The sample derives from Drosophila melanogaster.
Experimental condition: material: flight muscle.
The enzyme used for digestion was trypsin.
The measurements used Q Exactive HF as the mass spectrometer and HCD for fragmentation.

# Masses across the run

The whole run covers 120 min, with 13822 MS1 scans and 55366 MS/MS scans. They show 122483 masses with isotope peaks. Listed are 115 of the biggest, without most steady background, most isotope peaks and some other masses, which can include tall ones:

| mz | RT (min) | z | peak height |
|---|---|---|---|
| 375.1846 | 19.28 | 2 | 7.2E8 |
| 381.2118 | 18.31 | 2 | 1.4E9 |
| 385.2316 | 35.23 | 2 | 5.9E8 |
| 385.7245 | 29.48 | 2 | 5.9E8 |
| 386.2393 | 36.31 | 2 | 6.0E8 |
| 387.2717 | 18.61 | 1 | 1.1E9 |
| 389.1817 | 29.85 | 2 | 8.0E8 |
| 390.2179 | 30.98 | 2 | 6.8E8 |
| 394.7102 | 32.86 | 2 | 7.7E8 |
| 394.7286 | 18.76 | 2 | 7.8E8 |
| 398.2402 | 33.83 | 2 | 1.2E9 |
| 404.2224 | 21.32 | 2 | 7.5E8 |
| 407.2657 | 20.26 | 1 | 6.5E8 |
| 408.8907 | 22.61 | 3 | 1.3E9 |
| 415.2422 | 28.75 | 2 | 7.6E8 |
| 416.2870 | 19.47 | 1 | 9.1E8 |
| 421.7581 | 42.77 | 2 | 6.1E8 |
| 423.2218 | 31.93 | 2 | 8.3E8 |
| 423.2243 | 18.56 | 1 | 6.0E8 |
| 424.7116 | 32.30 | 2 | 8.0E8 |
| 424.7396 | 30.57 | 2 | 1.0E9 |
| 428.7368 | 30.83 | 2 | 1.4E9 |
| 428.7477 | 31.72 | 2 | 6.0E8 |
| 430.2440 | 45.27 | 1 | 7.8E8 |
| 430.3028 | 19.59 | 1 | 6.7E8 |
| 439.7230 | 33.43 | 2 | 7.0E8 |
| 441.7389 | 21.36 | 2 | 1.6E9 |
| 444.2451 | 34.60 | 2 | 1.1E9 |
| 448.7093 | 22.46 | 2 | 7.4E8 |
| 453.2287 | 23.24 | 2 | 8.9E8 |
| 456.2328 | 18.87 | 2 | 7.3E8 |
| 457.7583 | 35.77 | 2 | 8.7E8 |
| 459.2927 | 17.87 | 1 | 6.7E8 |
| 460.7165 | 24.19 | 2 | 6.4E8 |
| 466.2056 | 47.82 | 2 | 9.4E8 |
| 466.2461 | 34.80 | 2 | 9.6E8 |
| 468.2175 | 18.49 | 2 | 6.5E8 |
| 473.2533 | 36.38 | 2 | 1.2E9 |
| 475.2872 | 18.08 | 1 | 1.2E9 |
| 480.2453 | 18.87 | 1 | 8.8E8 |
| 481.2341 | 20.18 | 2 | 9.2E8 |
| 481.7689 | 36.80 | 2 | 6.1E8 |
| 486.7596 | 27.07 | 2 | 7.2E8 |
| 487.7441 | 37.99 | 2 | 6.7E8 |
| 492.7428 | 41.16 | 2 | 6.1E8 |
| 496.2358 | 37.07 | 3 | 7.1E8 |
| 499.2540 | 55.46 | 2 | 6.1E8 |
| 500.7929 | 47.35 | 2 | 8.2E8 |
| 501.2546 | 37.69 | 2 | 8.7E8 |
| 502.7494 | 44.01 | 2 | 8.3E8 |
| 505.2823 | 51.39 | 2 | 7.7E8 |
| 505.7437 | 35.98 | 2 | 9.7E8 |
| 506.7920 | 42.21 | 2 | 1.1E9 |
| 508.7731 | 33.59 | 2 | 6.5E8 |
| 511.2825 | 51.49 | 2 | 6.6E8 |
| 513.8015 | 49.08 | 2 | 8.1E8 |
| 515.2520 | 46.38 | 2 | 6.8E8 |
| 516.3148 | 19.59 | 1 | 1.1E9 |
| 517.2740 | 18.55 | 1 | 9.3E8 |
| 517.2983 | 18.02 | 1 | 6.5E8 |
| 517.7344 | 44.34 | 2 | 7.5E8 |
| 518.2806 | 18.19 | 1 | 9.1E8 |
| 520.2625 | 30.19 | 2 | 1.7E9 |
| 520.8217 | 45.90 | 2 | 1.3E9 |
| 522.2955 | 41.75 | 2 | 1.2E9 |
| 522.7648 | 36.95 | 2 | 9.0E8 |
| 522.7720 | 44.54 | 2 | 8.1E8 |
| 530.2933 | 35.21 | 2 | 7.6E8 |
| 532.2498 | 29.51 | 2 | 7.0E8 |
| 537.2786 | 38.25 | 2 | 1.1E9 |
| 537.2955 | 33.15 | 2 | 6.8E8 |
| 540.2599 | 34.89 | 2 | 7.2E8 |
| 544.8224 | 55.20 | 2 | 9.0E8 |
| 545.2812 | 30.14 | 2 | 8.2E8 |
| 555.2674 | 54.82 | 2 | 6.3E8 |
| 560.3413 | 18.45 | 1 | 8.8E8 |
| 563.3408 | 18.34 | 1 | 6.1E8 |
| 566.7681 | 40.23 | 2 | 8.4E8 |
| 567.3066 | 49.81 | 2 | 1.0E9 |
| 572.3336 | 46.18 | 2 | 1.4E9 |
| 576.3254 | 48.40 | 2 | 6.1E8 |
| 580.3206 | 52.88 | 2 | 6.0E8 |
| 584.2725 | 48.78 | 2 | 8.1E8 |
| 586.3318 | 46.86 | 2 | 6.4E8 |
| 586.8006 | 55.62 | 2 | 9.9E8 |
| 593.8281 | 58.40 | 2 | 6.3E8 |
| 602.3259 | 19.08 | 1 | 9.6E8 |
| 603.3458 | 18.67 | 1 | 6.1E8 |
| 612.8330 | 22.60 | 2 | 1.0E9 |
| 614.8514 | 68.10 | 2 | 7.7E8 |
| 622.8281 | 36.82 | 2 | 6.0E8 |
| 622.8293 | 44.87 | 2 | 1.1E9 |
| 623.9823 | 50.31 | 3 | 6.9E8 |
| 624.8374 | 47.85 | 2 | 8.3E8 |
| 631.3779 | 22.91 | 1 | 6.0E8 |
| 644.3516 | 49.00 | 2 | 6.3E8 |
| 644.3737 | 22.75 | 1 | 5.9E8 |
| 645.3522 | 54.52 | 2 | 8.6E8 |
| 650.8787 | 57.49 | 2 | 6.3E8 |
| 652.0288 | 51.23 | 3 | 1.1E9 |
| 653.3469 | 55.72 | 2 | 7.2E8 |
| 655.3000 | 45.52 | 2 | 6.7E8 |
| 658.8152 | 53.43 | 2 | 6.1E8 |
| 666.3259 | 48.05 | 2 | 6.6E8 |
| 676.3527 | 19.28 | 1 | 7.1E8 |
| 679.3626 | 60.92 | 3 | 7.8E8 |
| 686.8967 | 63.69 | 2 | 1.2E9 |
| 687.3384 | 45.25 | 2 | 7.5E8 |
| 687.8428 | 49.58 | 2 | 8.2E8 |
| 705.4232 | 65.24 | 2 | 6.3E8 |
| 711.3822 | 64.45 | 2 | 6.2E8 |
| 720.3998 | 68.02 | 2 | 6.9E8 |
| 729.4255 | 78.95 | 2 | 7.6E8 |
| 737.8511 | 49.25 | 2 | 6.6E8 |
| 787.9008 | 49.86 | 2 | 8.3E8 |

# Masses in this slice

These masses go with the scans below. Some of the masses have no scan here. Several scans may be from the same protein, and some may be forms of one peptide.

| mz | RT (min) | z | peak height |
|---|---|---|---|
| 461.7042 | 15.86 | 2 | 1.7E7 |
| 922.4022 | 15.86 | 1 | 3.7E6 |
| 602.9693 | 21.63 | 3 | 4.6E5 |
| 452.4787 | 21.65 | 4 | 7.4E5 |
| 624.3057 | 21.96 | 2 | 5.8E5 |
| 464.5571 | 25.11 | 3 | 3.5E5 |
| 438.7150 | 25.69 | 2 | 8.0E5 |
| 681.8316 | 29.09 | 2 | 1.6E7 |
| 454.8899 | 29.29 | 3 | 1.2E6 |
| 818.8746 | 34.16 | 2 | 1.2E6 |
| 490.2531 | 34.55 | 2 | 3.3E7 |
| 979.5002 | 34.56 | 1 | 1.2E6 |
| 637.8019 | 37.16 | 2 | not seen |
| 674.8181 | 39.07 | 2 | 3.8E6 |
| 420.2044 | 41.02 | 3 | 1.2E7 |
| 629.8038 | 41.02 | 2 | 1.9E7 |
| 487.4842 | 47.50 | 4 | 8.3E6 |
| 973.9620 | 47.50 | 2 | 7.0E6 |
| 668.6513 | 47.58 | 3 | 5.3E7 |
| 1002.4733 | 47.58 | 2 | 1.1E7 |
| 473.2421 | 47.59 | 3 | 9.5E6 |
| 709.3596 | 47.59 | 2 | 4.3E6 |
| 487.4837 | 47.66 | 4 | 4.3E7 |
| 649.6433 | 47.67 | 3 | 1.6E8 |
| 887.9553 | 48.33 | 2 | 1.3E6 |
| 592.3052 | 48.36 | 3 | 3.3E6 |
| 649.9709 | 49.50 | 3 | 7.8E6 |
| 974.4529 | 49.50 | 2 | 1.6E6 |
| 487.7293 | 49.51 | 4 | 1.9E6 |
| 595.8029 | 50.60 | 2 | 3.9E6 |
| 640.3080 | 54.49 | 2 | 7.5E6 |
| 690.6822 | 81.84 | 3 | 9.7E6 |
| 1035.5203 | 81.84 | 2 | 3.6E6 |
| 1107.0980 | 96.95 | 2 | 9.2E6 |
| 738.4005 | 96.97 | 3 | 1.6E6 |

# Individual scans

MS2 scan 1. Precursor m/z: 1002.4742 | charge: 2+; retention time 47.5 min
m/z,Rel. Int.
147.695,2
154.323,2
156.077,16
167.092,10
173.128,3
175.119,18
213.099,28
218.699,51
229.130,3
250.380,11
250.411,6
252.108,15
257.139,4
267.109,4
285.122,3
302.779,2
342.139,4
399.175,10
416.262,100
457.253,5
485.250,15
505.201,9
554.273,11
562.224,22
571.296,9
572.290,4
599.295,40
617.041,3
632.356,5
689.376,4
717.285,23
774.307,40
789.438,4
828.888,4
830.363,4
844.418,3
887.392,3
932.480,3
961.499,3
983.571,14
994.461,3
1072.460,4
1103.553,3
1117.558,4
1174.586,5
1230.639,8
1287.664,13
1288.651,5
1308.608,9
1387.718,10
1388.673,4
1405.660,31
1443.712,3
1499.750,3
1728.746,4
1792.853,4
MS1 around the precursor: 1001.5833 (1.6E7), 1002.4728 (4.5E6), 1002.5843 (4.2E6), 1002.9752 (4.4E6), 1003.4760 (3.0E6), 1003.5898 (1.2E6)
Best hit: SLFHNPHVNALPDGYEH[+57.0215] - 30%; or SLFHNPHVNALPDGYE[+57.0215]H - 15%; or SLFHNPHVNALPD[+57.0215]GYEH - 5%; or none of these - 50%
Same sequence; the site is what is uncertain.
From: Levy, isoform A (levy, Q9W1N3), if the peptide is right
Fragment ions, taking the likeliest candidate:
| m/z | ion |
|---|---|
| 173.128 | a(2) |
| 213.099 | y(1) |
| 342.139 | y(2) |
| 399.175 | internal-FHN |
| 457.253 | a(4) |
| 485.250 | b(4) |
| 505.201 | y(3) |
| 562.224 | y(4) |
| 571.296 | a(5) |
| 599.295 | b(5) |
| 632.356 | internal-PHVNAL |
| 774.307 | y(6) |
| 828.888 | y(14)^2 |
| 887.392 | y(7) |
| 932.480 | b(8) |
| 1072.460 | y(9) |
| 1117.558 | b(10) |
| 1230.639 | b(11) |
| 1308.608 | y(11) |
| 1405.660 | y(12) |
| 1499.750 | b(14) |

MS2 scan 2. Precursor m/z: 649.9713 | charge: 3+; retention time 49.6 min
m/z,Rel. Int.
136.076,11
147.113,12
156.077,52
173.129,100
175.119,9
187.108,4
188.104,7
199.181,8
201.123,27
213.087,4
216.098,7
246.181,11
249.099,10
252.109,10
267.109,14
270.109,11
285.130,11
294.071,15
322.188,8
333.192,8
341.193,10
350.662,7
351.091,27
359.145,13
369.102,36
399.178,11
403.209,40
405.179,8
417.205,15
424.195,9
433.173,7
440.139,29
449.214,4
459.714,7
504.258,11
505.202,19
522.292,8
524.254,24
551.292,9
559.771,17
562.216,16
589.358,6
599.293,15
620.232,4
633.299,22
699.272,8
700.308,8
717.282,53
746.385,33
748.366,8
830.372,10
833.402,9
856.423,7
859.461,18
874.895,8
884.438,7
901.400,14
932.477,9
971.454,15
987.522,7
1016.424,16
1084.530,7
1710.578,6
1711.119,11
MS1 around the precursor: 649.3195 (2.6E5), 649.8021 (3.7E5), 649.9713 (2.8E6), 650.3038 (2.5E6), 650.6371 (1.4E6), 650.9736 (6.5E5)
Best hit: SLFHNPHVN[+0.9840]ALPDGYEH - 99%
From: Levy, isoform A (levy, Q9W1N3)
Fragment ions:
| m/z | ion |
|---|---|
| 136.076 | imm. Y |
| 156.077 | y(1) |
| 173.129 | a(2) |
| 201.123 | b(2) |
| 213.087 | internal-PD |
| 252.109 | internal-HN |
| 267.109 | y(2)-18 |
| 270.109 | internal-PDG |
| 359.145 | y(6)^2 |
| 399.178 | internal-FHN |
| 417.205 | b(7)^2 |
| 433.173 | internal-PDGY |
| 449.214 | internal-PHVN[+0.9840] |
| 505.202 | y(4) |
| 524.254 | b(9)^2 |
| 559.771 | b(10)^2 |
| 562.216 | internal-PDGYE |
| 599.293 | b(5) |
| 620.232 | y(5) |
| 699.272 | y(6)-18 |
| 717.282 | y(6) |
| 830.372 | y(7) |
| 833.402 | b(7) |
| 901.400 | y(8) |
| 932.477 | b(8) |
| 1016.424 | y(9) |

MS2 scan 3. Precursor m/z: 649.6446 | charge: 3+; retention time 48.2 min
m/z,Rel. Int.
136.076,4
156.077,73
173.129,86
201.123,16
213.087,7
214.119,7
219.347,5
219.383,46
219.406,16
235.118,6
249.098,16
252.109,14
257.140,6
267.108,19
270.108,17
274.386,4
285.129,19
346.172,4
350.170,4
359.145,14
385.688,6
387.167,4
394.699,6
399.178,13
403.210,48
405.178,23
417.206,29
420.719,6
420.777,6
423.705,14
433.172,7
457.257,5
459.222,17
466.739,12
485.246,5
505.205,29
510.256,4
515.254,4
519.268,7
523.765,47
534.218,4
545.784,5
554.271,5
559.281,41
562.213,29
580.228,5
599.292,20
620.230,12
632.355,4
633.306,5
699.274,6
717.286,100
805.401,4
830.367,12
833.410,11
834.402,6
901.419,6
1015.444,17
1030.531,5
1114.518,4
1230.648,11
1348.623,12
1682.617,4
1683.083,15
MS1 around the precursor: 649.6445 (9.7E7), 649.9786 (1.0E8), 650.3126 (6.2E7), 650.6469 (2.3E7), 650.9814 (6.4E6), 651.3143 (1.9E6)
Against scan 2, this peptide measures about 0.98 Da lighter. The peaks in common include scan 2's b(7)^2, y(1), y(4), y(5), y(6), y(6)^2, y(7) and y(8). Shifted by that mass, divided by the ion's charge: scan 2's b(9)^2 to 523.765, b(10)^2 to 559.281, y(9) to 1015.444.
Best hit: SLFHNPHVNALPDGYEH - 99%
From: Levy, isoform A (levy, Q9W1N3)
Fragment ions:
| m/z | ion |
|---|---|
| 136.076 | imm. Y |
| 156.077 | y(1) |
| 173.129 | a(2) |
| 201.123 | b(2) |
| 213.087 | internal-PD |
| 214.119 | internal-VN |
| 235.118 | internal-PH |
| 252.109 | internal-HN |
| 267.108 | y(2)-18 |
| 270.108 | internal-PDG |
| 359.145 | y(6)^2 |
| 399.178 | internal-FHN |
| 417.206 | b(7)^2 |
| 433.172 | internal-PDGY |
| 457.257 | a(4) |
| 466.739 | b(8)^2 |
| 485.246 | b(4) |
| 505.205 | y(4) |
| 515.254 | b(9)-17^2 |
| 519.268 | internal-PHVNA |
| 523.765 | b(9)^2 |
| 559.281 | b(10)^2 |
| 562.213 | internal-PDGYE |
| 599.292 | b(5) |
| 620.230 | y(5) |
| 632.355 | internal-PHVNAL |
| 699.274 | y(6)-18 |
| 717.286 | y(6) |
| 830.367 | y(7) |
| 833.410 | b(7) |
| 901.419 | y(8) |
| 1015.444 | y(9) |
| 1114.518 | y(10) |
| 1230.648 | b(11) |
| 1348.623 | y(12) |

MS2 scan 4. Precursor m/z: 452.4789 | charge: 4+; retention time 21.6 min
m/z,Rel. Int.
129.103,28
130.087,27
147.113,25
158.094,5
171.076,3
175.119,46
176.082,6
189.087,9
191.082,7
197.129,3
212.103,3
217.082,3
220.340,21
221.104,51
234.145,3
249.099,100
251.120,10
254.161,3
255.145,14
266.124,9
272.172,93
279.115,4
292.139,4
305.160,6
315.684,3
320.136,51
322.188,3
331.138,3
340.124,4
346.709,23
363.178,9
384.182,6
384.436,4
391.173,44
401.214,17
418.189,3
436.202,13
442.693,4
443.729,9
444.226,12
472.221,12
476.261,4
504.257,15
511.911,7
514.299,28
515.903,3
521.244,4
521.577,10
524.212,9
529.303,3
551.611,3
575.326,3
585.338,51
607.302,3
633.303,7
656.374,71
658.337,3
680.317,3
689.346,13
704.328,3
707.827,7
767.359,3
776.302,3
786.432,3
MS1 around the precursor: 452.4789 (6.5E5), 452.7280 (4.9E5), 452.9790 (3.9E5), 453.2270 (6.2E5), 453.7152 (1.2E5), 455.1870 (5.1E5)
Best hit: HQEEHDKPRQEFVK - 99%
From: Levy, isoform A (levy, Q9W1N3)
Fragment ions:
| m/z | ion |
|---|---|
| 129.103 | y(1)-18 |
| 130.087 | y(1)-17 |
| 147.113 | y(1) |
| 197.129 | y(3)^2 |
| 249.099 | b(2)-17 |
| 266.124 | b(2) |
| 331.138 | b(5)^2 |
| 472.221 | b(11)^3 |
| 521.244 | b(12)^3 |
| 524.212 | b(4) |
| 707.827 | b(11)^2 |
| 776.302 | b(6) |

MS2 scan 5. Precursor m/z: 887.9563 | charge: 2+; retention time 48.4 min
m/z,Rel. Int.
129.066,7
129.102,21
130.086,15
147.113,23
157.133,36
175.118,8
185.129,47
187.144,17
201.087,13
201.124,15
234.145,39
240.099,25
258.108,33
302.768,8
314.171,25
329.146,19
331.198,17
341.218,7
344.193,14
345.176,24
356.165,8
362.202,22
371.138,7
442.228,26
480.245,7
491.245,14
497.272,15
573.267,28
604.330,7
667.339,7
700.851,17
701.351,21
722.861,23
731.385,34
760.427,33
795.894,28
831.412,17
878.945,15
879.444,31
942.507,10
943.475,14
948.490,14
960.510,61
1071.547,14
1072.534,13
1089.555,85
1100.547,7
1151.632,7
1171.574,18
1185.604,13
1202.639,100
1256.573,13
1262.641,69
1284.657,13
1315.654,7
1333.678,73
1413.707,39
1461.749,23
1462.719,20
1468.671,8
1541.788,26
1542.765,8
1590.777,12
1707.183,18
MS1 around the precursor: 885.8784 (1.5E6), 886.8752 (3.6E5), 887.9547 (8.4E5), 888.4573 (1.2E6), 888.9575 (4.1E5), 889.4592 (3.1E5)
Best hit: LAEQMLEAERIEQSK - 99%
From: Mitochondrial import inner membrane translocase subunit TIM50-C (ttm50, Q9W4V8)
Fragment ions:
| m/z | ion |
|---|---|
| 129.102 | y(1)-18 |
| 130.086 | y(1)-17 |
| 147.113 | y(1) |
| 157.133 | a(2) |
| 185.129 | b(2) |
| 201.087 | internal-AE |
| 234.145 | y(2) |
| 240.099 | internal-EQ-18 |
| 258.108 | internal-EQ |
| 314.171 | b(3) |
| 329.146 | internal-AEQ |
| 344.193 | y(3)-18 |
| 345.176 | y(3)-17 |
| 362.202 | y(3) |
| 442.228 | b(4) |
| 491.245 | y(4) |
| 573.267 | b(5) |
| 604.330 | y(5) |
| 667.339 | y(11)^2 |
| 722.861 | y(12)-17^2 |
| 760.427 | y(6) |
| 795.894 | y(13)^2 |
| 831.412 | y(14)^2 |
| 878.945 | prec-18^2 |
| 879.444 | prec-17^2 |
| 942.507 | y(8)-18 |
| 943.475 | y(8)-17 |
| 960.510 | y(8) |
| 1071.547 | y(9)-18 |
| 1072.534 | y(9)-17 |
| 1089.555 | y(9) |
| 1171.574 | b(10) |
| 1185.604 | y(10)-17 |
| 1202.639 | y(10) |
| 1284.657 | b(11) |
| 1315.654 | y(11)-18 |
| 1333.678 | y(11) |
| 1413.707 | b(12) |
| 1461.749 | y(12) |
| 1590.777 | y(13) |

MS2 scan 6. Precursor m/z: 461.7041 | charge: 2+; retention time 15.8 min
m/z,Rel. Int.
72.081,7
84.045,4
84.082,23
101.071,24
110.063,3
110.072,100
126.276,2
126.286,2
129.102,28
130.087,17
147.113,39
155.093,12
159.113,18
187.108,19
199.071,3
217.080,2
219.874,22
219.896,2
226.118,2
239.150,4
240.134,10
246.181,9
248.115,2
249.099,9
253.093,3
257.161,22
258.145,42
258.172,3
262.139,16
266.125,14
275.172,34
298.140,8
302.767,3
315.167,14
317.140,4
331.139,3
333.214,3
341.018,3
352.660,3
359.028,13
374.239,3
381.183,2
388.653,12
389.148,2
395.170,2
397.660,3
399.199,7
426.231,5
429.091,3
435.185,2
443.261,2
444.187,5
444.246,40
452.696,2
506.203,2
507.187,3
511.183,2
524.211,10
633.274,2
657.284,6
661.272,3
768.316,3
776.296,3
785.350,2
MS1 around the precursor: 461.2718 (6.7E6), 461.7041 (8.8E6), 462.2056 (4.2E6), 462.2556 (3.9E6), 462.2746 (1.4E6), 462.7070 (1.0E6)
Relative to scan 4, the neutral mass is about 884.49 Da lighter. The peaks in common include scan 4's b(2), b(4), b(5)^2, b(6) and y(1).
Best hit: HQEEHDK - 99%
From: Levy, isoform A (levy, Q9W1N3)
Fragment ions:
| m/z | ion |
|---|---|
| 84.045 | imm. E-18 |
| 84.082 | imm. K-17 |
| 101.071 | imm. Q |
| 110.072 | imm. H |
| 129.102 | y(1)-18 |
| 130.087 | y(1)-17 |
| 147.113 | y(1) |
| 248.115 | b(2)-18 |
| 249.099 | b(2)-17 |
| 262.139 | y(2) |
| 266.125 | b(2) |
| 331.139 | b(5)^2 |
| 381.183 | y(3)-18 |
| 388.653 | b(6)^2 |
| 395.170 | b(3) |
| 399.199 | y(3) |
| 452.696 | prec-18^2 |
| 506.203 | b(4)-18 |
| 507.187 | b(4)-17 |
| 511.183 | internal-EEHD |
| 524.211 | b(4) |
| 633.274 | a(5) |
| 657.284 | y(5) |
| 661.272 | b(5) |
| 768.316 | y(6)-17 |
| 776.296 | b(6) |
| 785.350 | y(6) |

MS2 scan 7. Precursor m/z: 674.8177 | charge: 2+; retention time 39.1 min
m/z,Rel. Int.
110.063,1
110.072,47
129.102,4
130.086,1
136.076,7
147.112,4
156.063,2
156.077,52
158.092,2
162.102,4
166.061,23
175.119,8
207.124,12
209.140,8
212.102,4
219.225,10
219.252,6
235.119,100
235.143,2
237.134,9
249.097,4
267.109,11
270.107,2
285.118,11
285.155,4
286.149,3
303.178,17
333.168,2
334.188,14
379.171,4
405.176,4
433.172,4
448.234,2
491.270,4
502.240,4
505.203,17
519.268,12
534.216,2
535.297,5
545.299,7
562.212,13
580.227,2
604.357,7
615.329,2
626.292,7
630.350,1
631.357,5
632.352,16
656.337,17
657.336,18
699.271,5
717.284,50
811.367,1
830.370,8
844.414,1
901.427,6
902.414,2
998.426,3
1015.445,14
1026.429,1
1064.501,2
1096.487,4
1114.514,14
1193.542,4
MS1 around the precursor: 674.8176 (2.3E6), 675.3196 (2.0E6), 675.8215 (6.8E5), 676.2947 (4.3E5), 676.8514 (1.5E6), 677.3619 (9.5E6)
Against scan 3, this peptide measures about 598.29 Da lighter. The peaks in common include that scan's y(1), y(4), y(6), y(7), y(9) and y(10). Moved by the same mass: that scan's b(7) to 235.119 (b(2) here), b(11) to 632.352 (b(6) here).
Best hit: PHVNALPDGYEH - 99%
From: Levy, isoform A (levy, Q9W1N3)
Fragment ions:
| m/z | ion |
|---|---|
| 110.072 | imm. H |
| 136.076 | imm. Y |
| 156.077 | y(1) |
| 207.124 | a(2) |
| 209.140 | internal-HV-28 |
| 235.119 | b(2) |
| 237.134 | internal-HV |
| 267.109 | y(2)-18 |
| 270.107 | internal-PDG |
| 285.118 | y(2) |
| 285.155 | internal-VNA |
| 334.188 | b(3) |
| 433.172 | internal-PDGY |
| 448.234 | b(4) |
| 491.270 | a(5) |
| 502.240 | b(5)-17 |
| 505.203 | y(4) |
| 519.268 | b(5) |
| 562.212 | internal-PDGYE |
| 604.357 | a(6) |
| 615.329 | b(6)-17 |
| 626.292 | y(11)^2 |
| 632.352 | b(6) |
| 699.271 | y(6)-18 |
| 717.284 | y(6) |
| 830.370 | y(7) |
| 998.426 | y(9)-17 |
| 1015.445 | y(9) |
| 1114.514 | y(10) |

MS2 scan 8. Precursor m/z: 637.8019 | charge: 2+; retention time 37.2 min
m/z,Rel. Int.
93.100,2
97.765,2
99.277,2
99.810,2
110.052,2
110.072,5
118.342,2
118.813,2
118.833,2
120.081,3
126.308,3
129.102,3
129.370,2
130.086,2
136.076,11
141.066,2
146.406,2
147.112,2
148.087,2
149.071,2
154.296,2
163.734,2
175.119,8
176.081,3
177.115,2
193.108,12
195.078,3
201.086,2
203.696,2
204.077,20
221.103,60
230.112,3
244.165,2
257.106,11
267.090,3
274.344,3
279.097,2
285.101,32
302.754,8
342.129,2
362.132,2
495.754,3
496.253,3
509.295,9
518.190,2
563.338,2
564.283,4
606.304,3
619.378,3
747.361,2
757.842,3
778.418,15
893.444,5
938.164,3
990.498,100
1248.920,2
Best hit: M[+15.9949]HPDNTFGLAR - 99%
From: Mitochondrial import inner membrane translocase subunit TIM50-C (ttm50, Q9W4V8)
Fragment ions:
| m/z | ion |
|---|---|
| 110.072 | imm. H |
| 120.081 | imm. F |
| 175.119 | y(1) |
| 221.103 | b(2)-64 |
| 257.106 | a(2) |
| 267.090 | b(2)-18 |
| 285.101 | b(2) |
| 495.754 | y(9)^2 |
| 496.253 | y(9)^2 iso1 |
| 564.283 | y(10)^2 |
| 778.418 | y(7) |
| 893.444 | y(8) |
| 990.498 | y(9) |

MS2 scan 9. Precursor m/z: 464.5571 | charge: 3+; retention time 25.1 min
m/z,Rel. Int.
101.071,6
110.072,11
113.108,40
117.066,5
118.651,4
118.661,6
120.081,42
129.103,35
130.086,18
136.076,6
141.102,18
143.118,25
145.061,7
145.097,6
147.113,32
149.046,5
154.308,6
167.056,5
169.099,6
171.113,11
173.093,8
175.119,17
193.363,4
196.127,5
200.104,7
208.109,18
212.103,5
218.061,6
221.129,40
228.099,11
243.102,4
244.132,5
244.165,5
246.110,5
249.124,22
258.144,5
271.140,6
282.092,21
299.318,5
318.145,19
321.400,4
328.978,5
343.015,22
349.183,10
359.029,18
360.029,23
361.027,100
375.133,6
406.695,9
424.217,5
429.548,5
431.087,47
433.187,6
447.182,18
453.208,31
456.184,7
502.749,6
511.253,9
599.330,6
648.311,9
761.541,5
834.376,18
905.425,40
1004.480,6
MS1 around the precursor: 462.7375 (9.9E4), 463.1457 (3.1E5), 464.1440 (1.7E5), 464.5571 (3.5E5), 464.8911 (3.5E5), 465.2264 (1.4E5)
Best hit: SGTAAVAGEHSGGYK - 99%
From: Levy, isoform A (levy, Q9W1N3)
Fragment ions:
| m/z | ion |
|---|---|
| 110.072 | imm. H |
| 117.066 | a(2) |
| 129.103 | y(1)-18 |
| 130.086 | y(1)-17 |
| 136.076 | imm. Y |
| 145.061 | b(2) |
| 147.113 | y(1) |
| 228.099 | b(3)-18 |
| 246.110 | b(3) |
| 424.217 | y(4) |
| 453.208 | y(9)^2 |
| 502.749 | y(10)^2 |
| 511.253 | y(5) |
| 648.311 | y(6) |
| 834.376 | y(8) |
| 905.425 | y(9) |
| 1004.480 | y(10) |

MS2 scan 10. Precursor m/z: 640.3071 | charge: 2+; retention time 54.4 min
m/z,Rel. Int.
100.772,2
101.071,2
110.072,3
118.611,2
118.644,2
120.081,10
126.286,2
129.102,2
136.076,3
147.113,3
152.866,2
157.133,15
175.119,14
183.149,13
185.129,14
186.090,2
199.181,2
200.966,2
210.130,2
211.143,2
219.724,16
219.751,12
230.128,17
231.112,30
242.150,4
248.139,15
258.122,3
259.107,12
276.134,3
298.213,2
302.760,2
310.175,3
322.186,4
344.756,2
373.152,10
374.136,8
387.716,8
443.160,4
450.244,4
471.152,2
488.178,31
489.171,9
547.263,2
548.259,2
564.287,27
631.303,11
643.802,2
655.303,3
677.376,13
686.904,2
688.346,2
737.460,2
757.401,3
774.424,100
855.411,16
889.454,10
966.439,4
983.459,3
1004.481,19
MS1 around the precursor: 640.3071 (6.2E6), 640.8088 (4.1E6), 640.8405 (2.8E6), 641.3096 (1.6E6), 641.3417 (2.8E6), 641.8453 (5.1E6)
Best hit: QFDDPINQFR - 99%
From: Mitochondrial import inner membrane translocase subunit TIM50-C (ttm50, Q9W4V8)
Fragment ions:
| m/z | ion |
|---|---|
| 101.071 | a(1) |
| 120.081 | imm. F |
| 175.119 | y(1) |
| 183.149 | internal-PI-28 |
| 211.143 | internal-PI |
| 248.139 | a(2) |
| 258.122 | b(2)-18 |
| 259.107 | b(2)-17 |
| 276.134 | b(2) |
| 322.186 | y(2) |
| 373.152 | b(3)-18 |
| 374.136 | b(3)-17 |
| 387.716 | y(6)^2 |
| 450.244 | y(3) |
| 488.178 | b(4)-18 |
| 547.263 | y(4)-17 |
| 564.287 | y(4) |
| 631.303 | prec-18^2 |
| 677.376 | y(5) |
| 757.401 | y(6)-17 |
| 774.424 | y(6) |
| 889.454 | y(7) |
| 1004.481 | y(8) |

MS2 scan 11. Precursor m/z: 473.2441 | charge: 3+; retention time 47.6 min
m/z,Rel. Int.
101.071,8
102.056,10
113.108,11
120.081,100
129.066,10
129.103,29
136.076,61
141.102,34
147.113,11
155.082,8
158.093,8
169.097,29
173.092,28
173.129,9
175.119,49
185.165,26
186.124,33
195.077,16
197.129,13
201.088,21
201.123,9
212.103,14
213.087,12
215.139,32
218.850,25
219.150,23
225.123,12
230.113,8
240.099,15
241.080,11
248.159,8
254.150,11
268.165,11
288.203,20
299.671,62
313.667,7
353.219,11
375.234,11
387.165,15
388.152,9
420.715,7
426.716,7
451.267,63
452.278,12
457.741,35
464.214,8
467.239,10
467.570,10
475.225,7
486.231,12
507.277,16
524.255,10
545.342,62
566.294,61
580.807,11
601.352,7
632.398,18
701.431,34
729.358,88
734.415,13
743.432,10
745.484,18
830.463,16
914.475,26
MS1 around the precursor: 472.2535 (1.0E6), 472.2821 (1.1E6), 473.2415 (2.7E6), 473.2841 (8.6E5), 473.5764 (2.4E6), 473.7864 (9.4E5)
Best hit: QEFVK[+57.0215]YDYLR - 90%
From: Levy, isoform A (levy, Q9W1N3)
Fragment ions:
| m/z | ion |
|---|---|
| 101.071 | a(1) |
| 102.056 | imm. E |
| 120.081 | imm. F |
| 136.076 | imm. Y |
| 158.093 | y(1)-17 |
| 175.119 | y(1) |
| 230.113 | a(2) |
| 240.099 | b(2)-18 |
| 241.080 | b(2)-17 |
| 288.203 | y(2) |
| 387.165 | b(3)-18 |
| 388.152 | b(3)-17 |
| 426.716 | b(6)^2 |
| 451.267 | y(3) |
| 457.741 | y(6)^2 |
| 464.214 | internal-K[+57.0215]YD |
| 467.239 | prec-18^3 |
| 467.570 | prec-17^3 |
| 475.225 | b(7)-18^2 |
| 486.231 | b(4)-18 |
| 507.277 | y(7)^2 |
| 566.294 | y(4) |
| 580.807 | y(8)^2 |
| 729.358 | y(5) |
| 914.475 | y(6) |

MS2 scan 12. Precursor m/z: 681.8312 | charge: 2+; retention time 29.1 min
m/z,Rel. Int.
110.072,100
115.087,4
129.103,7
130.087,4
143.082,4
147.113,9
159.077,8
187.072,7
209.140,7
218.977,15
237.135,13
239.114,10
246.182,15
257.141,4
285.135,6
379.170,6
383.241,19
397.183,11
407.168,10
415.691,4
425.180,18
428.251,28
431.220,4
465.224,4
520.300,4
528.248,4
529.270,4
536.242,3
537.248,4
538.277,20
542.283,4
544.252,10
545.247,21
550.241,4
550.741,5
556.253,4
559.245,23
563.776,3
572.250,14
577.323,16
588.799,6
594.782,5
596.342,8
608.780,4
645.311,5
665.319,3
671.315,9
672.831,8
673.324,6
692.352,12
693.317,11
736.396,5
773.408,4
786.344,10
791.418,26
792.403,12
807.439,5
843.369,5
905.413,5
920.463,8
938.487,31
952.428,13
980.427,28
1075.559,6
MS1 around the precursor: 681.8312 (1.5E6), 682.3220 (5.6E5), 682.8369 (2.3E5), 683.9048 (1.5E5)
Best hit: DATHFVDGHHVK - 99%
From: Mitochondrial import inner membrane translocase subunit TIM50-C (ttm50, Q9W4V8)
Fragment ions:
| m/z | ion |
|---|---|
| 110.072 | imm. H |
| 129.103 | y(1)-18 |
| 130.087 | y(1)-17 |
| 147.113 | y(1) |
| 159.077 | a(2) |
| 187.072 | b(2) |
| 209.140 | internal-HV-28 |
| 237.135 | internal-HV |
| 239.114 | internal-TH |
| 246.182 | y(2) |
| 257.141 | internal-HF-28 |
| 285.135 | internal-HF |
| 383.241 | y(3) |
| 397.183 | a(4) |
| 407.168 | b(4)-18 |
| 425.180 | b(4) |
| 431.220 | internal-GHHV |
| 520.300 | y(4) |
| 529.270 | y(9)-18^2 |
| 538.277 | y(9)^2 |
| 544.252 | a(5) |
| 550.241 | b(10)-18^2 |
| 559.245 | b(10)^2 |
| 572.250 | b(5) |
| 577.323 | y(5) |
| 588.799 | y(10)^2 |
| 608.780 | b(11)^2 |
| 671.315 | b(6) |
| 672.831 | prec-18^2 |
| 673.324 | prec-17^2 |
| 692.352 | y(6) |
| 773.408 | y(7)-18 |
| 786.344 | b(7) |
| 791.418 | y(7) |
| 843.369 | b(8) |
| 938.487 | y(8) |
| 952.428 | a(9) |
| 980.427 | b(9) |

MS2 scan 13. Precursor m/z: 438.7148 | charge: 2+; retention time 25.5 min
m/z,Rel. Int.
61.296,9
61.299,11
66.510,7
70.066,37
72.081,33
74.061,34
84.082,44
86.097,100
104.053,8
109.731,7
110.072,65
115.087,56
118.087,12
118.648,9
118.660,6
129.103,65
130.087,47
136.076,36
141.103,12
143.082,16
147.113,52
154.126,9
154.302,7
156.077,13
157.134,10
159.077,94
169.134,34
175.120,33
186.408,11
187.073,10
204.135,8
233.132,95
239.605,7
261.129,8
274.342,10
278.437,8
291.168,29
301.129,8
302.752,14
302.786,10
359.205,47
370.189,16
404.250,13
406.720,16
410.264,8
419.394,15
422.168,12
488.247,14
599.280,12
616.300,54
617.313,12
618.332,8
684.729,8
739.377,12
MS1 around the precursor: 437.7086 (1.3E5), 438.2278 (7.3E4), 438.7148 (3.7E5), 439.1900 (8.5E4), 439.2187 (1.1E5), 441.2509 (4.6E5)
Best hit: M[+15.9949]IQEPSR - 95%
From: Mitochondrial import inner membrane translocase subunit TIM50-C (ttm50, Q9W4V8)
Fragment ions:
| m/z | ion |
|---|---|
| 70.066 | imm. P |
| 86.097 | imm. L/I |
| 104.053 | imm. M |
| 175.120 | y(1) |
| 233.132 | a(2) |
| 261.129 | b(2) |
| 359.205 | y(3) |
| 406.720 | prec-64^2 |
| 488.247 | y(4) |
| 599.280 | y(5)-17 |
| 616.300 | y(5) |

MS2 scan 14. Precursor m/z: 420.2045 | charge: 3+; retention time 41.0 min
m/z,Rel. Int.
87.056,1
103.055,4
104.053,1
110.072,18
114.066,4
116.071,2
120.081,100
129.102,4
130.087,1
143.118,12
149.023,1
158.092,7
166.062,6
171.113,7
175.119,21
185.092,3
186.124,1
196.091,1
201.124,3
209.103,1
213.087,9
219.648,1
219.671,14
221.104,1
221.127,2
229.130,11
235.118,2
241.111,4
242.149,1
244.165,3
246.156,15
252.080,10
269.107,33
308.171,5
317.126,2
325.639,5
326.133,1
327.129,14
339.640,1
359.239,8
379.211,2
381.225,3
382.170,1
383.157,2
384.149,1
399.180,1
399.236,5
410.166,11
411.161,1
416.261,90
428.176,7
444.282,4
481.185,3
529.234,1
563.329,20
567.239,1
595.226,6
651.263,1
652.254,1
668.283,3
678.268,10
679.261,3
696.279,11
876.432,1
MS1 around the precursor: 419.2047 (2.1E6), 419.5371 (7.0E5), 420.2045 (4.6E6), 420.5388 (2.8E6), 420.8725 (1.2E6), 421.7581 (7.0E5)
Best hit: MHPDNTFGLAR - 99%
From: Mitochondrial import inner membrane translocase subunit TIM50-C (ttm50, Q9W4V8)
Fragment ions:
| m/z | ion |
|---|---|
| 87.056 | imm. N |
| 104.053 | imm. M |
| 110.072 | imm. H |
| 120.081 | imm. F |
| 143.118 | internal-GL-28 |
| 158.092 | y(1)-17 |
| 171.113 | internal-GL |
| 175.119 | y(1) |
| 185.092 | internal-PD-28 |
| 213.087 | internal-PD |
| 229.130 | y(2)-17 |
| 235.118 | internal-HP |
| 241.111 | a(2) |
| 242.149 | internal-GLA |
| 246.156 | y(2) |
| 269.107 | b(2) |
| 327.129 | internal-PDN |
| 339.640 | b(6)-18^2 |
| 359.239 | y(3) |
| 399.236 | y(4)-17 |
| 416.261 | y(4) |
| 428.176 | internal-PDNT |
| 481.185 | b(4) |
| 563.329 | y(5) |
| 595.226 | b(5) |
| 668.283 | a(6) |
| 678.268 | b(6)-18 |
| 696.279 | b(6) |

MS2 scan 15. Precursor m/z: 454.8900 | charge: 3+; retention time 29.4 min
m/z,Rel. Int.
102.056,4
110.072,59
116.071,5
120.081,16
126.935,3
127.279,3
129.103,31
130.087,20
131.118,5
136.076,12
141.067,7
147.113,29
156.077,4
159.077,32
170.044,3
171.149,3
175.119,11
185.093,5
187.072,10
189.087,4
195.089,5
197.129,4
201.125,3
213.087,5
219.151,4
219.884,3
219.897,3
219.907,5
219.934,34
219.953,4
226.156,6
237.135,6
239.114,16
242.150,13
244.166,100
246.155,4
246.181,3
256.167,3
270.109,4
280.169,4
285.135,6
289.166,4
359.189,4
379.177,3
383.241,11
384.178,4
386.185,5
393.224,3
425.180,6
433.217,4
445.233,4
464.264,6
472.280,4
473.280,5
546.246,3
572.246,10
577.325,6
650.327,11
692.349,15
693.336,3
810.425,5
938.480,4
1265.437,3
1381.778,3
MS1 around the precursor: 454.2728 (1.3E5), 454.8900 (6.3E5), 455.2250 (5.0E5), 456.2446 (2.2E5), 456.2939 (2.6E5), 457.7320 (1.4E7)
The same neutral mass as scan 12, at another charge and at about the same time. The peaks in common include that scan's b(4), b(5), y(1), y(2), y(3), y(5), y(6) and y(8).
Best hit: DATHFVDGHHVK - 99%
From: Mitochondrial import inner membrane translocase subunit TIM50-C (ttm50, Q9W4V8)
Fragment ions:
| m/z | ion |
|---|---|
| 110.072 | imm. H |
| 120.081 | imm. F |
| 129.103 | y(1)-18 |
| 130.087 | y(1)-17 |
| 147.113 | y(1) |
| 159.077 | a(2) |
| 187.072 | b(2) |
| 246.181 | y(2) |
| 270.109 | b(3)-18 |
| 289.166 | y(5)^2 |
| 359.189 | y(9)^3 |
| 383.241 | y(3) |
| 386.185 | internal-THF |
| 425.180 | b(4) |
| 572.246 | b(5) |
| 577.325 | y(5) |
| 692.349 | y(6) |
| 938.480 | y(8) |

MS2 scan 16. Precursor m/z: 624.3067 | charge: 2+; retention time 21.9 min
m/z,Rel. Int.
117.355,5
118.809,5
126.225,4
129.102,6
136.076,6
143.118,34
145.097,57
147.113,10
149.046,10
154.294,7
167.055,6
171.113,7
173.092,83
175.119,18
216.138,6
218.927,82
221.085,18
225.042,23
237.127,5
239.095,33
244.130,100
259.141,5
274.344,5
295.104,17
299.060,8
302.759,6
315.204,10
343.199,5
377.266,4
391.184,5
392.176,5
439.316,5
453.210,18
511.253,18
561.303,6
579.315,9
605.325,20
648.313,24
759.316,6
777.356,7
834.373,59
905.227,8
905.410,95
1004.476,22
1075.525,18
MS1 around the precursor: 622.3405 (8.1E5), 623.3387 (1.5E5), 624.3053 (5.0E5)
Compared with scan 9, this peptide measures about 144.05 Da lighter. Recurring here: scan 9's y(1), y(5), y(6), y(8), y(9), y(9)^2 and y(10).
Best hit: TAAVAGEHSGGYK - 99%
From: Levy, isoform A (levy, Q9W1N3)
Fragment ions:
| m/z | ion |
|---|---|
| 129.102 | y(1)-18 |
| 136.076 | imm. Y |
| 143.118 | internal-AV-28 |
| 145.097 | a(2) |
| 147.113 | y(1) |
| 171.113 | internal-AV |
| 173.092 | b(2) |
| 216.138 | a(3) |
| 244.130 | b(3) |
| 315.204 | a(4) |
| 343.199 | b(4) |
| 453.210 | y(9)^2 |
| 511.253 | y(5) |
| 648.313 | y(6) |
| 777.356 | y(7) |
| 834.373 | y(8) |
| 905.410 | y(9) |
| 1004.476 | y(10) |
| 1075.525 | y(11) |

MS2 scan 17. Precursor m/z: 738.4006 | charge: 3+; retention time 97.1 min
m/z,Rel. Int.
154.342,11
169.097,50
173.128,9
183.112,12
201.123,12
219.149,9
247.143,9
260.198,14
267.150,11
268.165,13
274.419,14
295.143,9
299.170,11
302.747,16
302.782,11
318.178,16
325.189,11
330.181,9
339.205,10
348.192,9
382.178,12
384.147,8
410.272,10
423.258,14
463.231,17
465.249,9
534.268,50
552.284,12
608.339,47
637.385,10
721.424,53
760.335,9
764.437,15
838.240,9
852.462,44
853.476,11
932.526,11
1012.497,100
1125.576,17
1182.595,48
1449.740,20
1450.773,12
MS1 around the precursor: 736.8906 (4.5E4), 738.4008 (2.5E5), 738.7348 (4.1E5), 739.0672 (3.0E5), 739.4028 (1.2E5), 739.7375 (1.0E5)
Best hit: LSFFVAVPAVGLC[+57.0215]MLNAYLK - 99%
From: Levy, isoform A (levy, Q9W1N3)
Fragment ions:
| m/z | ion |
|---|---|
| 169.097 | internal-PA |
| 173.128 | a(2) |
| 183.112 | b(2)-18 |
| 201.123 | b(2) |
| 219.149 | internal-FV-28 |
| 247.143 | internal-FV |
| 260.198 | y(2) |
| 267.150 | internal-FF-28 |
| 268.165 | internal-AVP |
| 295.143 | internal-FF |
| 299.170 | internal-LNA |
| 325.189 | internal-PAVG |
| 330.181 | b(3)-18 |
| 339.205 | internal-AVPA |
| 348.192 | b(3) |
| 382.178 | internal-SFF |
| 423.258 | y(3) |
| 465.249 | internal-FFVA |
| 608.339 | y(5) |
| 721.424 | y(6) |
| 764.437 | b(7) |
| 852.462 | y(7) |
| 932.526 | b(9) |
| 1012.497 | y(8) |
| 1125.576 | y(9) |
| 1182.595 | y(10) |
| 1449.740 | y(13) |

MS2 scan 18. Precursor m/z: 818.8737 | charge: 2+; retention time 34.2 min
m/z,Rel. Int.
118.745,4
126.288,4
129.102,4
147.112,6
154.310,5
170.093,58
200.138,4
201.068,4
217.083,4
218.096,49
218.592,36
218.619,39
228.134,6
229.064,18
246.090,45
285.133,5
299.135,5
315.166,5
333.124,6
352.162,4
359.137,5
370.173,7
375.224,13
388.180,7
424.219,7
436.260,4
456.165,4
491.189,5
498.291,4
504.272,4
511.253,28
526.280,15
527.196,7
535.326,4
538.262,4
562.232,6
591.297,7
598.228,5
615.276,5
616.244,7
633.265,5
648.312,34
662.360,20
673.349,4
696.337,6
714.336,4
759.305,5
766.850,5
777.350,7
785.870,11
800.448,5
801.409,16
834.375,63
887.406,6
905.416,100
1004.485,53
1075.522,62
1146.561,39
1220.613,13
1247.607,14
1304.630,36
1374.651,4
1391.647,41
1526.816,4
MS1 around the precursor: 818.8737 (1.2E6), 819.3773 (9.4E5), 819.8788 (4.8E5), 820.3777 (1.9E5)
Against scan 9, the neutral mass is about 245.08 Da heavier. Recurring here: that scan's y(1), y(4), y(5), y(6), y(8), y(9) and y(10). Shifted by that mass: that scan's b(3) to 491.189 (b(5) here).
Best hit: NMSGTAAVAGEHSGGYK - 99%
From: Levy, isoform A (levy, Q9W1N3)
Fragment ions:
| m/z | ion |
|---|---|
| 129.102 | y(1)-18 |
| 147.112 | y(1) |
| 218.096 | a(2) |
| 228.134 | internal-VAG |
| 229.064 | b(2)-17 |
| 246.090 | b(2) |
| 333.124 | b(3) |
| 424.219 | y(4) |
| 491.189 | b(5) |
| 511.253 | y(5) |
| 538.262 | y(11)^2 |
| 562.232 | b(6) |
| 616.244 | b(7)-17 |
| 633.265 | b(7) |
| 648.312 | y(6) |
| 696.337 | y(15)^2 |
| 714.336 | b(8)-18 |
| 777.350 | y(7) |
| 834.375 | y(8) |
| 887.406 | y(9)-18 |
| 905.416 | y(9) |
| 1004.485 | y(10) |
| 1075.522 | y(11) |
| 1146.561 | y(12) |
| 1247.607 | y(13) |
| 1304.630 | y(14) |
| 1374.651 | y(15)-17 |
| 1391.647 | y(15) |

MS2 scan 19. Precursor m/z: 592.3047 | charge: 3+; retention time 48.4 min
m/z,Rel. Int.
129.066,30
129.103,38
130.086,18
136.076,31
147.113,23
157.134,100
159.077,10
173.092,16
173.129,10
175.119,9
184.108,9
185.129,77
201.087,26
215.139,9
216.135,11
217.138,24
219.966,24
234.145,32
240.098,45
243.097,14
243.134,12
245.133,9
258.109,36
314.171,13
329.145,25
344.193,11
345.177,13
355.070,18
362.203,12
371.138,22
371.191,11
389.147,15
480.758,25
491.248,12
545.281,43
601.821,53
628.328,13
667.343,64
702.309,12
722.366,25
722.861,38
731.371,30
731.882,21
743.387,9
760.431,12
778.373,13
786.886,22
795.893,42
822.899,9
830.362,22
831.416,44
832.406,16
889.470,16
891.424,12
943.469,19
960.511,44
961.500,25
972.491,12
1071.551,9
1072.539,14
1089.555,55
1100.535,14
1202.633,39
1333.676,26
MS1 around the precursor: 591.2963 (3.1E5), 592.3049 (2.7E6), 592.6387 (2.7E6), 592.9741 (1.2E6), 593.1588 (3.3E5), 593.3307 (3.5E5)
The same neutral mass as scan 5, at another charge and at about the same time. Recurring here: scan 5's y(6), y(8), y(9), y(10), y(11), y(11)^2, y(13)^2 and y(14)^2.
Best hit: LAEQMLEAERIEQSK - 99%
From: Mitochondrial import inner membrane translocase subunit TIM50-C (ttm50, Q9W4V8)
Fragment ions:
| m/z | ion |
|---|---|
| 129.103 | y(1)-18 |
| 130.086 | y(1)-17 |
| 147.113 | y(1) |
| 157.134 | a(2) |
| 173.092 | y(3)-17^2 |
| 185.129 | b(2) |
| 201.087 | internal-AE |
| 215.139 | internal-LE-28 |
| 216.135 | y(2)-18 |
| 217.138 | internal-ML-28 |
| 234.145 | y(2) |
| 240.098 | internal-EQ-18 |
| 243.134 | internal-LE |
| 245.133 | internal-ML |
| 258.109 | internal-EQ |
| 314.171 | b(3) |
| 329.145 | internal-AEQ |
| 344.193 | y(3)-18 |
| 345.177 | y(3)-17 |
| 362.203 | y(3) |
| 371.138 | internal-EQM-18 |
| 371.191 | internal-IEQ |
| 389.147 | internal-EQM |
| 480.758 | y(8)^2 |
| 491.248 | y(4) |
| 545.281 | y(9)^2 |
| 601.821 | y(10)^2 |
| 667.343 | y(11)^2 |
| 722.366 | y(12)-18^2 |
| 722.861 | y(12)-17^2 |
| 731.371 | y(12)^2 |
| 760.431 | y(6) |
| 786.886 | y(13)-18^2 |
| 795.893 | y(13)^2 |
| 822.899 | y(14)-17^2 |
| 831.416 | y(14)^2 |
| 889.470 | y(7) |
| 960.511 | y(8) |
| 1071.551 | y(9)-18 |
| 1089.555 | y(9) |
| 1202.633 | y(10) |
| 1333.676 | y(11) |

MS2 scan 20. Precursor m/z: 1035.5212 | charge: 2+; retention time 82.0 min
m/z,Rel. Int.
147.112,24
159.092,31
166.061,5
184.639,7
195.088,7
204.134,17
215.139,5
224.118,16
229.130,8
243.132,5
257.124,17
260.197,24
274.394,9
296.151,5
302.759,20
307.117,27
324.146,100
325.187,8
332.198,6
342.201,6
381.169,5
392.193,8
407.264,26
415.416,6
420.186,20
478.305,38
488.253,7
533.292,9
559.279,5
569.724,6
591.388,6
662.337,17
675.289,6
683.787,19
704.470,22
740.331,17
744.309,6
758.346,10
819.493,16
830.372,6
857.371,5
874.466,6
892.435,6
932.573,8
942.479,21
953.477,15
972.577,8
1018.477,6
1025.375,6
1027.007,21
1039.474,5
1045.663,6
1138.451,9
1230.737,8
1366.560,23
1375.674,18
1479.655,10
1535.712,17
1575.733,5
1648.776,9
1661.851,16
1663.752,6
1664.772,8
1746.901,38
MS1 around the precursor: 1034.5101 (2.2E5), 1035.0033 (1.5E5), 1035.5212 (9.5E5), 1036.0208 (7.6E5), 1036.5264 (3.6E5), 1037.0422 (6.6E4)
Best hit: WHGNDDDGQLLDLIAFLK - 99%
From: Mitochondrial import inner membrane translocase subunit TIM50-C (ttm50, Q9W4V8)
Fragment ions:
| m/z | ion |
|---|---|
| 147.112 | y(1) |
| 159.092 | imm. W |
| 195.088 | internal-HG |
| 260.197 | y(2) |
| 296.151 | a(2) |
| 324.146 | b(2) |
| 332.198 | internal-IAF |
| 342.201 | internal-LLD |
| 381.169 | b(3) |
| 407.264 | y(3) |
| 478.305 | y(4) |
| 569.724 | b(10)^2 |
| 591.388 | y(5) |
| 683.787 | b(12)^2 |
| 704.470 | y(6) |
| 740.331 | b(13)^2 |
| 819.493 | y(7) |
| 932.573 | y(8) |
| 942.479 | y(17)^2 |
| 953.477 | b(17)-18^2 |
| 1025.375 | b(9) |
| 1027.007 | prec-17^2 |
| 1045.663 | y(9) |
| 1138.451 | b(10) |
| 1230.737 | y(11) |
| 1366.560 | b(12) |
| 1479.655 | b(13) |
| 1575.733 | b(14)-17 |
| 1663.752 | b(15) |
| 1746.901 | y(16) |

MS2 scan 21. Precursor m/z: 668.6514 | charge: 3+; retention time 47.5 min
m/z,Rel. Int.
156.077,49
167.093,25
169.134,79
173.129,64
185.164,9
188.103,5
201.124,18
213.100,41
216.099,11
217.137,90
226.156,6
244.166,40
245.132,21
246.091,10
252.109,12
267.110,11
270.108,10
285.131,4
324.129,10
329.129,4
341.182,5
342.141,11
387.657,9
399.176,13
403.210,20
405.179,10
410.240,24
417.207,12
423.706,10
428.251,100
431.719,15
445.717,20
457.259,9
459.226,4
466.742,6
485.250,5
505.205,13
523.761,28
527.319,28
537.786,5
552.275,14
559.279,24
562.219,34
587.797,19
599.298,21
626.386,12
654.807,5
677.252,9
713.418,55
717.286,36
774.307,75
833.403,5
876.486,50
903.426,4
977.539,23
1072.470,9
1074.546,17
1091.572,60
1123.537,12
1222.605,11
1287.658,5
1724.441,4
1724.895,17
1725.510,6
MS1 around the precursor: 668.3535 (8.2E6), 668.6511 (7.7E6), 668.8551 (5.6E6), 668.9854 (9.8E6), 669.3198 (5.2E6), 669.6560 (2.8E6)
Compared with scan 3, this peptide measures about 57.02 Da heavier. Shared peaks include that scan's b(2), b(4), b(5), b(7), b(7)^2, b(8)^2, b(9)^2 and b(10)^2. Shifted by that mass, divided by the ion's charge: scan 3's y(1) to 213.100, y(4) to 562.219, y(5) to 677.252, y(6) to 774.307, y(6)^2 to 387.657.
Best hit: SLFHNPHVNALPDGYEH[+57.0215] - 50%; or SLFHNPHVNALPDGYE[+57.0215]H - 25%; or none of these - 25%
Same sequence; the site is what is uncertain.
From: Levy, isoform A (levy, Q9W1N3), if the peptide is right
Fragment ions, taking the likeliest candidate:
| m/z | ion |
|---|---|
| 173.129 | a(2) |
| 201.124 | b(2) |
| 213.100 | y(1) |
| 270.108 | internal-PDG |
| 324.129 | y(2)-18 |
| 342.141 | y(2) |
| 387.657 | y(6)^2 |
| 399.176 | internal-FHN |
| 417.207 | b(7)^2 |
| 457.259 | a(4) |
| 466.742 | b(8)^2 |
| 485.250 | b(4) |
| 505.205 | y(3) |
| 523.761 | b(9)^2 |
| 559.279 | b(10)^2 |
| 562.219 | y(4) |
| 599.298 | b(5) |
| 654.807 | y(11)^2 |
| 677.252 | y(5) |
| 774.307 | y(6) |
| 833.403 | b(7) |
| 1072.470 | y(9) |

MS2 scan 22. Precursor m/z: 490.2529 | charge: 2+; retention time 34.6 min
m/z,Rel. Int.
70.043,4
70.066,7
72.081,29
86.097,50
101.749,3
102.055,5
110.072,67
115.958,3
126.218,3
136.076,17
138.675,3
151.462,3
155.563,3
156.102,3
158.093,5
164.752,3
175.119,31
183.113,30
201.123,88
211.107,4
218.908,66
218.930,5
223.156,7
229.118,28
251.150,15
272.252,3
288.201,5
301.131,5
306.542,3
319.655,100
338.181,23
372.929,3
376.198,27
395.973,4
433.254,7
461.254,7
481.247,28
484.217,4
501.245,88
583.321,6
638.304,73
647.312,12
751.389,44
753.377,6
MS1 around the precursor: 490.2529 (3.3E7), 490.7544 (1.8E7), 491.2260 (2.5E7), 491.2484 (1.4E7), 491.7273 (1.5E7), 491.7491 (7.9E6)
Best hit: EVLHYYR - 99%
From: Mitochondrial import inner membrane translocase subunit TIM50-C (ttm50, Q9W4V8)
Fragment ions:
| m/z | ion |
|---|---|
| 72.081 | imm. V |
| 86.097 | imm. L/I |
| 102.055 | a(1) |
| 110.072 | imm. H |
| 136.076 | imm. Y |
| 158.093 | y(1)-17 |
| 175.119 | y(1) |
| 201.123 | a(2) |
| 211.107 | b(2)-18 |
| 223.156 | internal-LH-28 |
| 229.118 | b(2) |
| 251.150 | internal-LH |
| 301.131 | internal-HY |
| 319.655 | y(4)^2 |
| 338.181 | y(2) |
| 376.198 | y(5)^2 |
| 461.254 | b(4)-18 |
| 481.247 | prec-18^2 |
| 484.217 | y(3)-17 |
| 501.245 | y(3) |
| 638.304 | y(4) |
| 751.389 | y(5) |

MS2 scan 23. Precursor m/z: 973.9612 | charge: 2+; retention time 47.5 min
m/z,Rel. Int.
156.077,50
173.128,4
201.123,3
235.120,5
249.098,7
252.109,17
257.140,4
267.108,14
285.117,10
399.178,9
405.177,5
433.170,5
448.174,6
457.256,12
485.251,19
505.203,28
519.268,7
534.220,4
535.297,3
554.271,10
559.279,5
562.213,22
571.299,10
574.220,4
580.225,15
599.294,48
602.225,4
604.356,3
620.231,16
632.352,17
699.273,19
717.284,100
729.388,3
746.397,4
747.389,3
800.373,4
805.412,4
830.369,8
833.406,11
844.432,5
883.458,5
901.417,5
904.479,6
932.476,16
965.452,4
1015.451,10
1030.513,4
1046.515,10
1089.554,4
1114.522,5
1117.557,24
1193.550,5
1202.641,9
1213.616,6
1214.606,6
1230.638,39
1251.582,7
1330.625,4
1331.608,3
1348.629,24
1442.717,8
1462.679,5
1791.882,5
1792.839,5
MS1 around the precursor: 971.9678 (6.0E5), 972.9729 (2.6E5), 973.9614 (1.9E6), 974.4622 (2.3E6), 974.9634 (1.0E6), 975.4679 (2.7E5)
Same neutral mass as scan 3, in a different charge state. The peaks in common include that scan's y(1), y(4), y(5), y(6), y(7), y(9), y(10) and y(12).
Best hit: SLFHNPHVNALPDGYEH - 99%
From: Levy, isoform A (levy, Q9W1N3)
Fragment ions:
| m/z | ion |
|---|---|
| 156.077 | y(1) |
| 173.128 | a(2) |
| 201.123 | b(2) |
| 235.120 | internal-PH |
| 252.109 | internal-HN |
| 267.108 | y(2)-18 |
| 285.117 | y(2) |
| 399.178 | internal-FHN |
| 433.170 | internal-PDGY |
| 457.256 | a(4) |
| 485.251 | b(4) |
| 505.203 | y(4) |
| 519.268 | internal-PHVNA |
| 559.279 | b(10)^2 |
| 562.213 | internal-PDGYE |
| 571.299 | a(5) |
| 599.294 | b(5) |
| 602.225 | y(5)-18 |
| 620.231 | y(5) |
| 632.352 | internal-PHVNAL |
| 699.273 | y(6)-18 |
| 717.284 | y(6) |
| 800.373 | y(14)^2 |
| 805.412 | a(7) |
| 830.369 | y(7) |
| 833.406 | b(7) |
| 904.479 | a(8) |
| 932.476 | b(8) |
| 965.452 | prec-17^2 |
| 1015.451 | y(9) |
| 1046.515 | b(9) |
| 1089.554 | a(10) |
| 1114.522 | y(10) |
| 1117.557 | b(10) |
| 1202.641 | a(11) |
| 1213.616 | b(11)-17 |
| 1230.638 | b(11) |
| 1251.582 | y(11) |
| 1330.625 | y(12)-18 |
| 1331.608 | y(12)-17 |
| 1348.629 | y(12) |
| 1442.717 | b(13) |
| 1462.679 | y(13) |

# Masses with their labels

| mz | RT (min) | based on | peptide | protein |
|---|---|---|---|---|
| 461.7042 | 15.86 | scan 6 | HQEEHDK | levy |
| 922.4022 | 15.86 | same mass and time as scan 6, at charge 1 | HQEEHDK | levy |
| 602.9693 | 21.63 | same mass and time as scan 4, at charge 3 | HQEEHDKPRQEFVK | levy |
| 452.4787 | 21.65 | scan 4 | HQEEHDKPRQEFVK | levy |
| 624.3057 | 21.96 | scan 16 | TAAVAGEHSGGYK | levy |
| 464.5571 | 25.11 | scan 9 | SGTAAVAGEHSGGYK | levy |
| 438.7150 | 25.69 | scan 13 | M[+15.9949]IQEPSR | ttm50 |
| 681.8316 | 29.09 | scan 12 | DATHFVDGHHVK | ttm50 |
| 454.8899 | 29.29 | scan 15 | DATHFVDGHHVK | ttm50 |
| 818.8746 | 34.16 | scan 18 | NMSGTAAVAGEHSGGYK | levy |
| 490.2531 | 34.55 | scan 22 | EVLHYYR | ttm50 |
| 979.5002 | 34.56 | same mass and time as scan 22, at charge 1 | EVLHYYR | ttm50 |
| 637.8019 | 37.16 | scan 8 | M[+15.9949]HPDNTFGLAR | ttm50 |
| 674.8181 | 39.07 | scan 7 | PHVNALPDGYEH | levy |
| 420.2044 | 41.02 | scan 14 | MHPDNTFGLAR | ttm50 |
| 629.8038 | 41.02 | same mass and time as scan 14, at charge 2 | MHPDNTFGLAR | ttm50 |
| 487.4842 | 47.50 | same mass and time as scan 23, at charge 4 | SLFHNPHVNALPDGYEH | levy |
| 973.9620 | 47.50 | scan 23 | SLFHNPHVNALPDGYEH | levy |
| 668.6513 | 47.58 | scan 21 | SLFHNPHVNALPDGYEH[+57.0215] (uncertain) | levy, if the peptide is right |
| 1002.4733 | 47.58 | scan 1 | SLFHNPHVNALPDGYEH[+57.0215] (only a guess) | levy, if the peptide is right |
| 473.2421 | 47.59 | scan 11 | QEFVK[+57.0215]YDYLR | levy |
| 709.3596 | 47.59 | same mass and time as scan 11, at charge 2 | QEFVK[+57.0215]YDYLR | levy |
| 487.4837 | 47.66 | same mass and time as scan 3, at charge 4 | SLFHNPHVNALPDGYEH | levy |
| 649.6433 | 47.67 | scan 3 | SLFHNPHVNALPDGYEH | levy |
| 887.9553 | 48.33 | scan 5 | LAEQMLEAERIEQSK | ttm50 |
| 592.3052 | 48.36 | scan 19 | LAEQMLEAERIEQSK | ttm50 |
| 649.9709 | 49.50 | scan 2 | SLFHNPHVN[+0.9840]ALPDGYEH | levy |
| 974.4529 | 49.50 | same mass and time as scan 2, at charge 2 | SLFHNPHVN[+0.9840]ALPDGYEH | levy |
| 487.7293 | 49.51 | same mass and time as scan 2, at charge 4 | SLFHNPHVN[+0.9840]ALPDGYEH | levy |
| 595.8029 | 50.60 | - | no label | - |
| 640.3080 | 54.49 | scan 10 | QFDDPINQFR | ttm50 |
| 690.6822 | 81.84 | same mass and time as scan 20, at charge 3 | WHGNDDDGQLLDLIAFLK | ttm50 |
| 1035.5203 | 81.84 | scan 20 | WHGNDDDGQLLDLIAFLK | ttm50 |
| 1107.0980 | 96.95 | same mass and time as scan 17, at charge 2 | LSFFVAVPAVGLC[+57.0215]MLNAYLK | levy |
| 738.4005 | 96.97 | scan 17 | LSFFVAVPAVGLC[+57.0215]MLNAYLK | levy |

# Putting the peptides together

- Scans 2, 3, 4, 6, 7, 9, 11, 16, 17, 18 and 23: 9 peptides of Levy, isoform A (levy, Q9W1N3). These scans cover residues 20-36, 41-79 and 93-109 of its 109 residues. Scans 1 and 21 may belong here too.
- Scans 5, 8, 10, 12, 13, 14, 15, 19, 20 and 22: 7 peptides of Mitochondrial import inner membrane translocase subunit TIM50-C (ttm50, Q9W4V8). These scans cover residues 206-212, 302-313, 337-365, 377-393 and 399-413 of its 428 residues.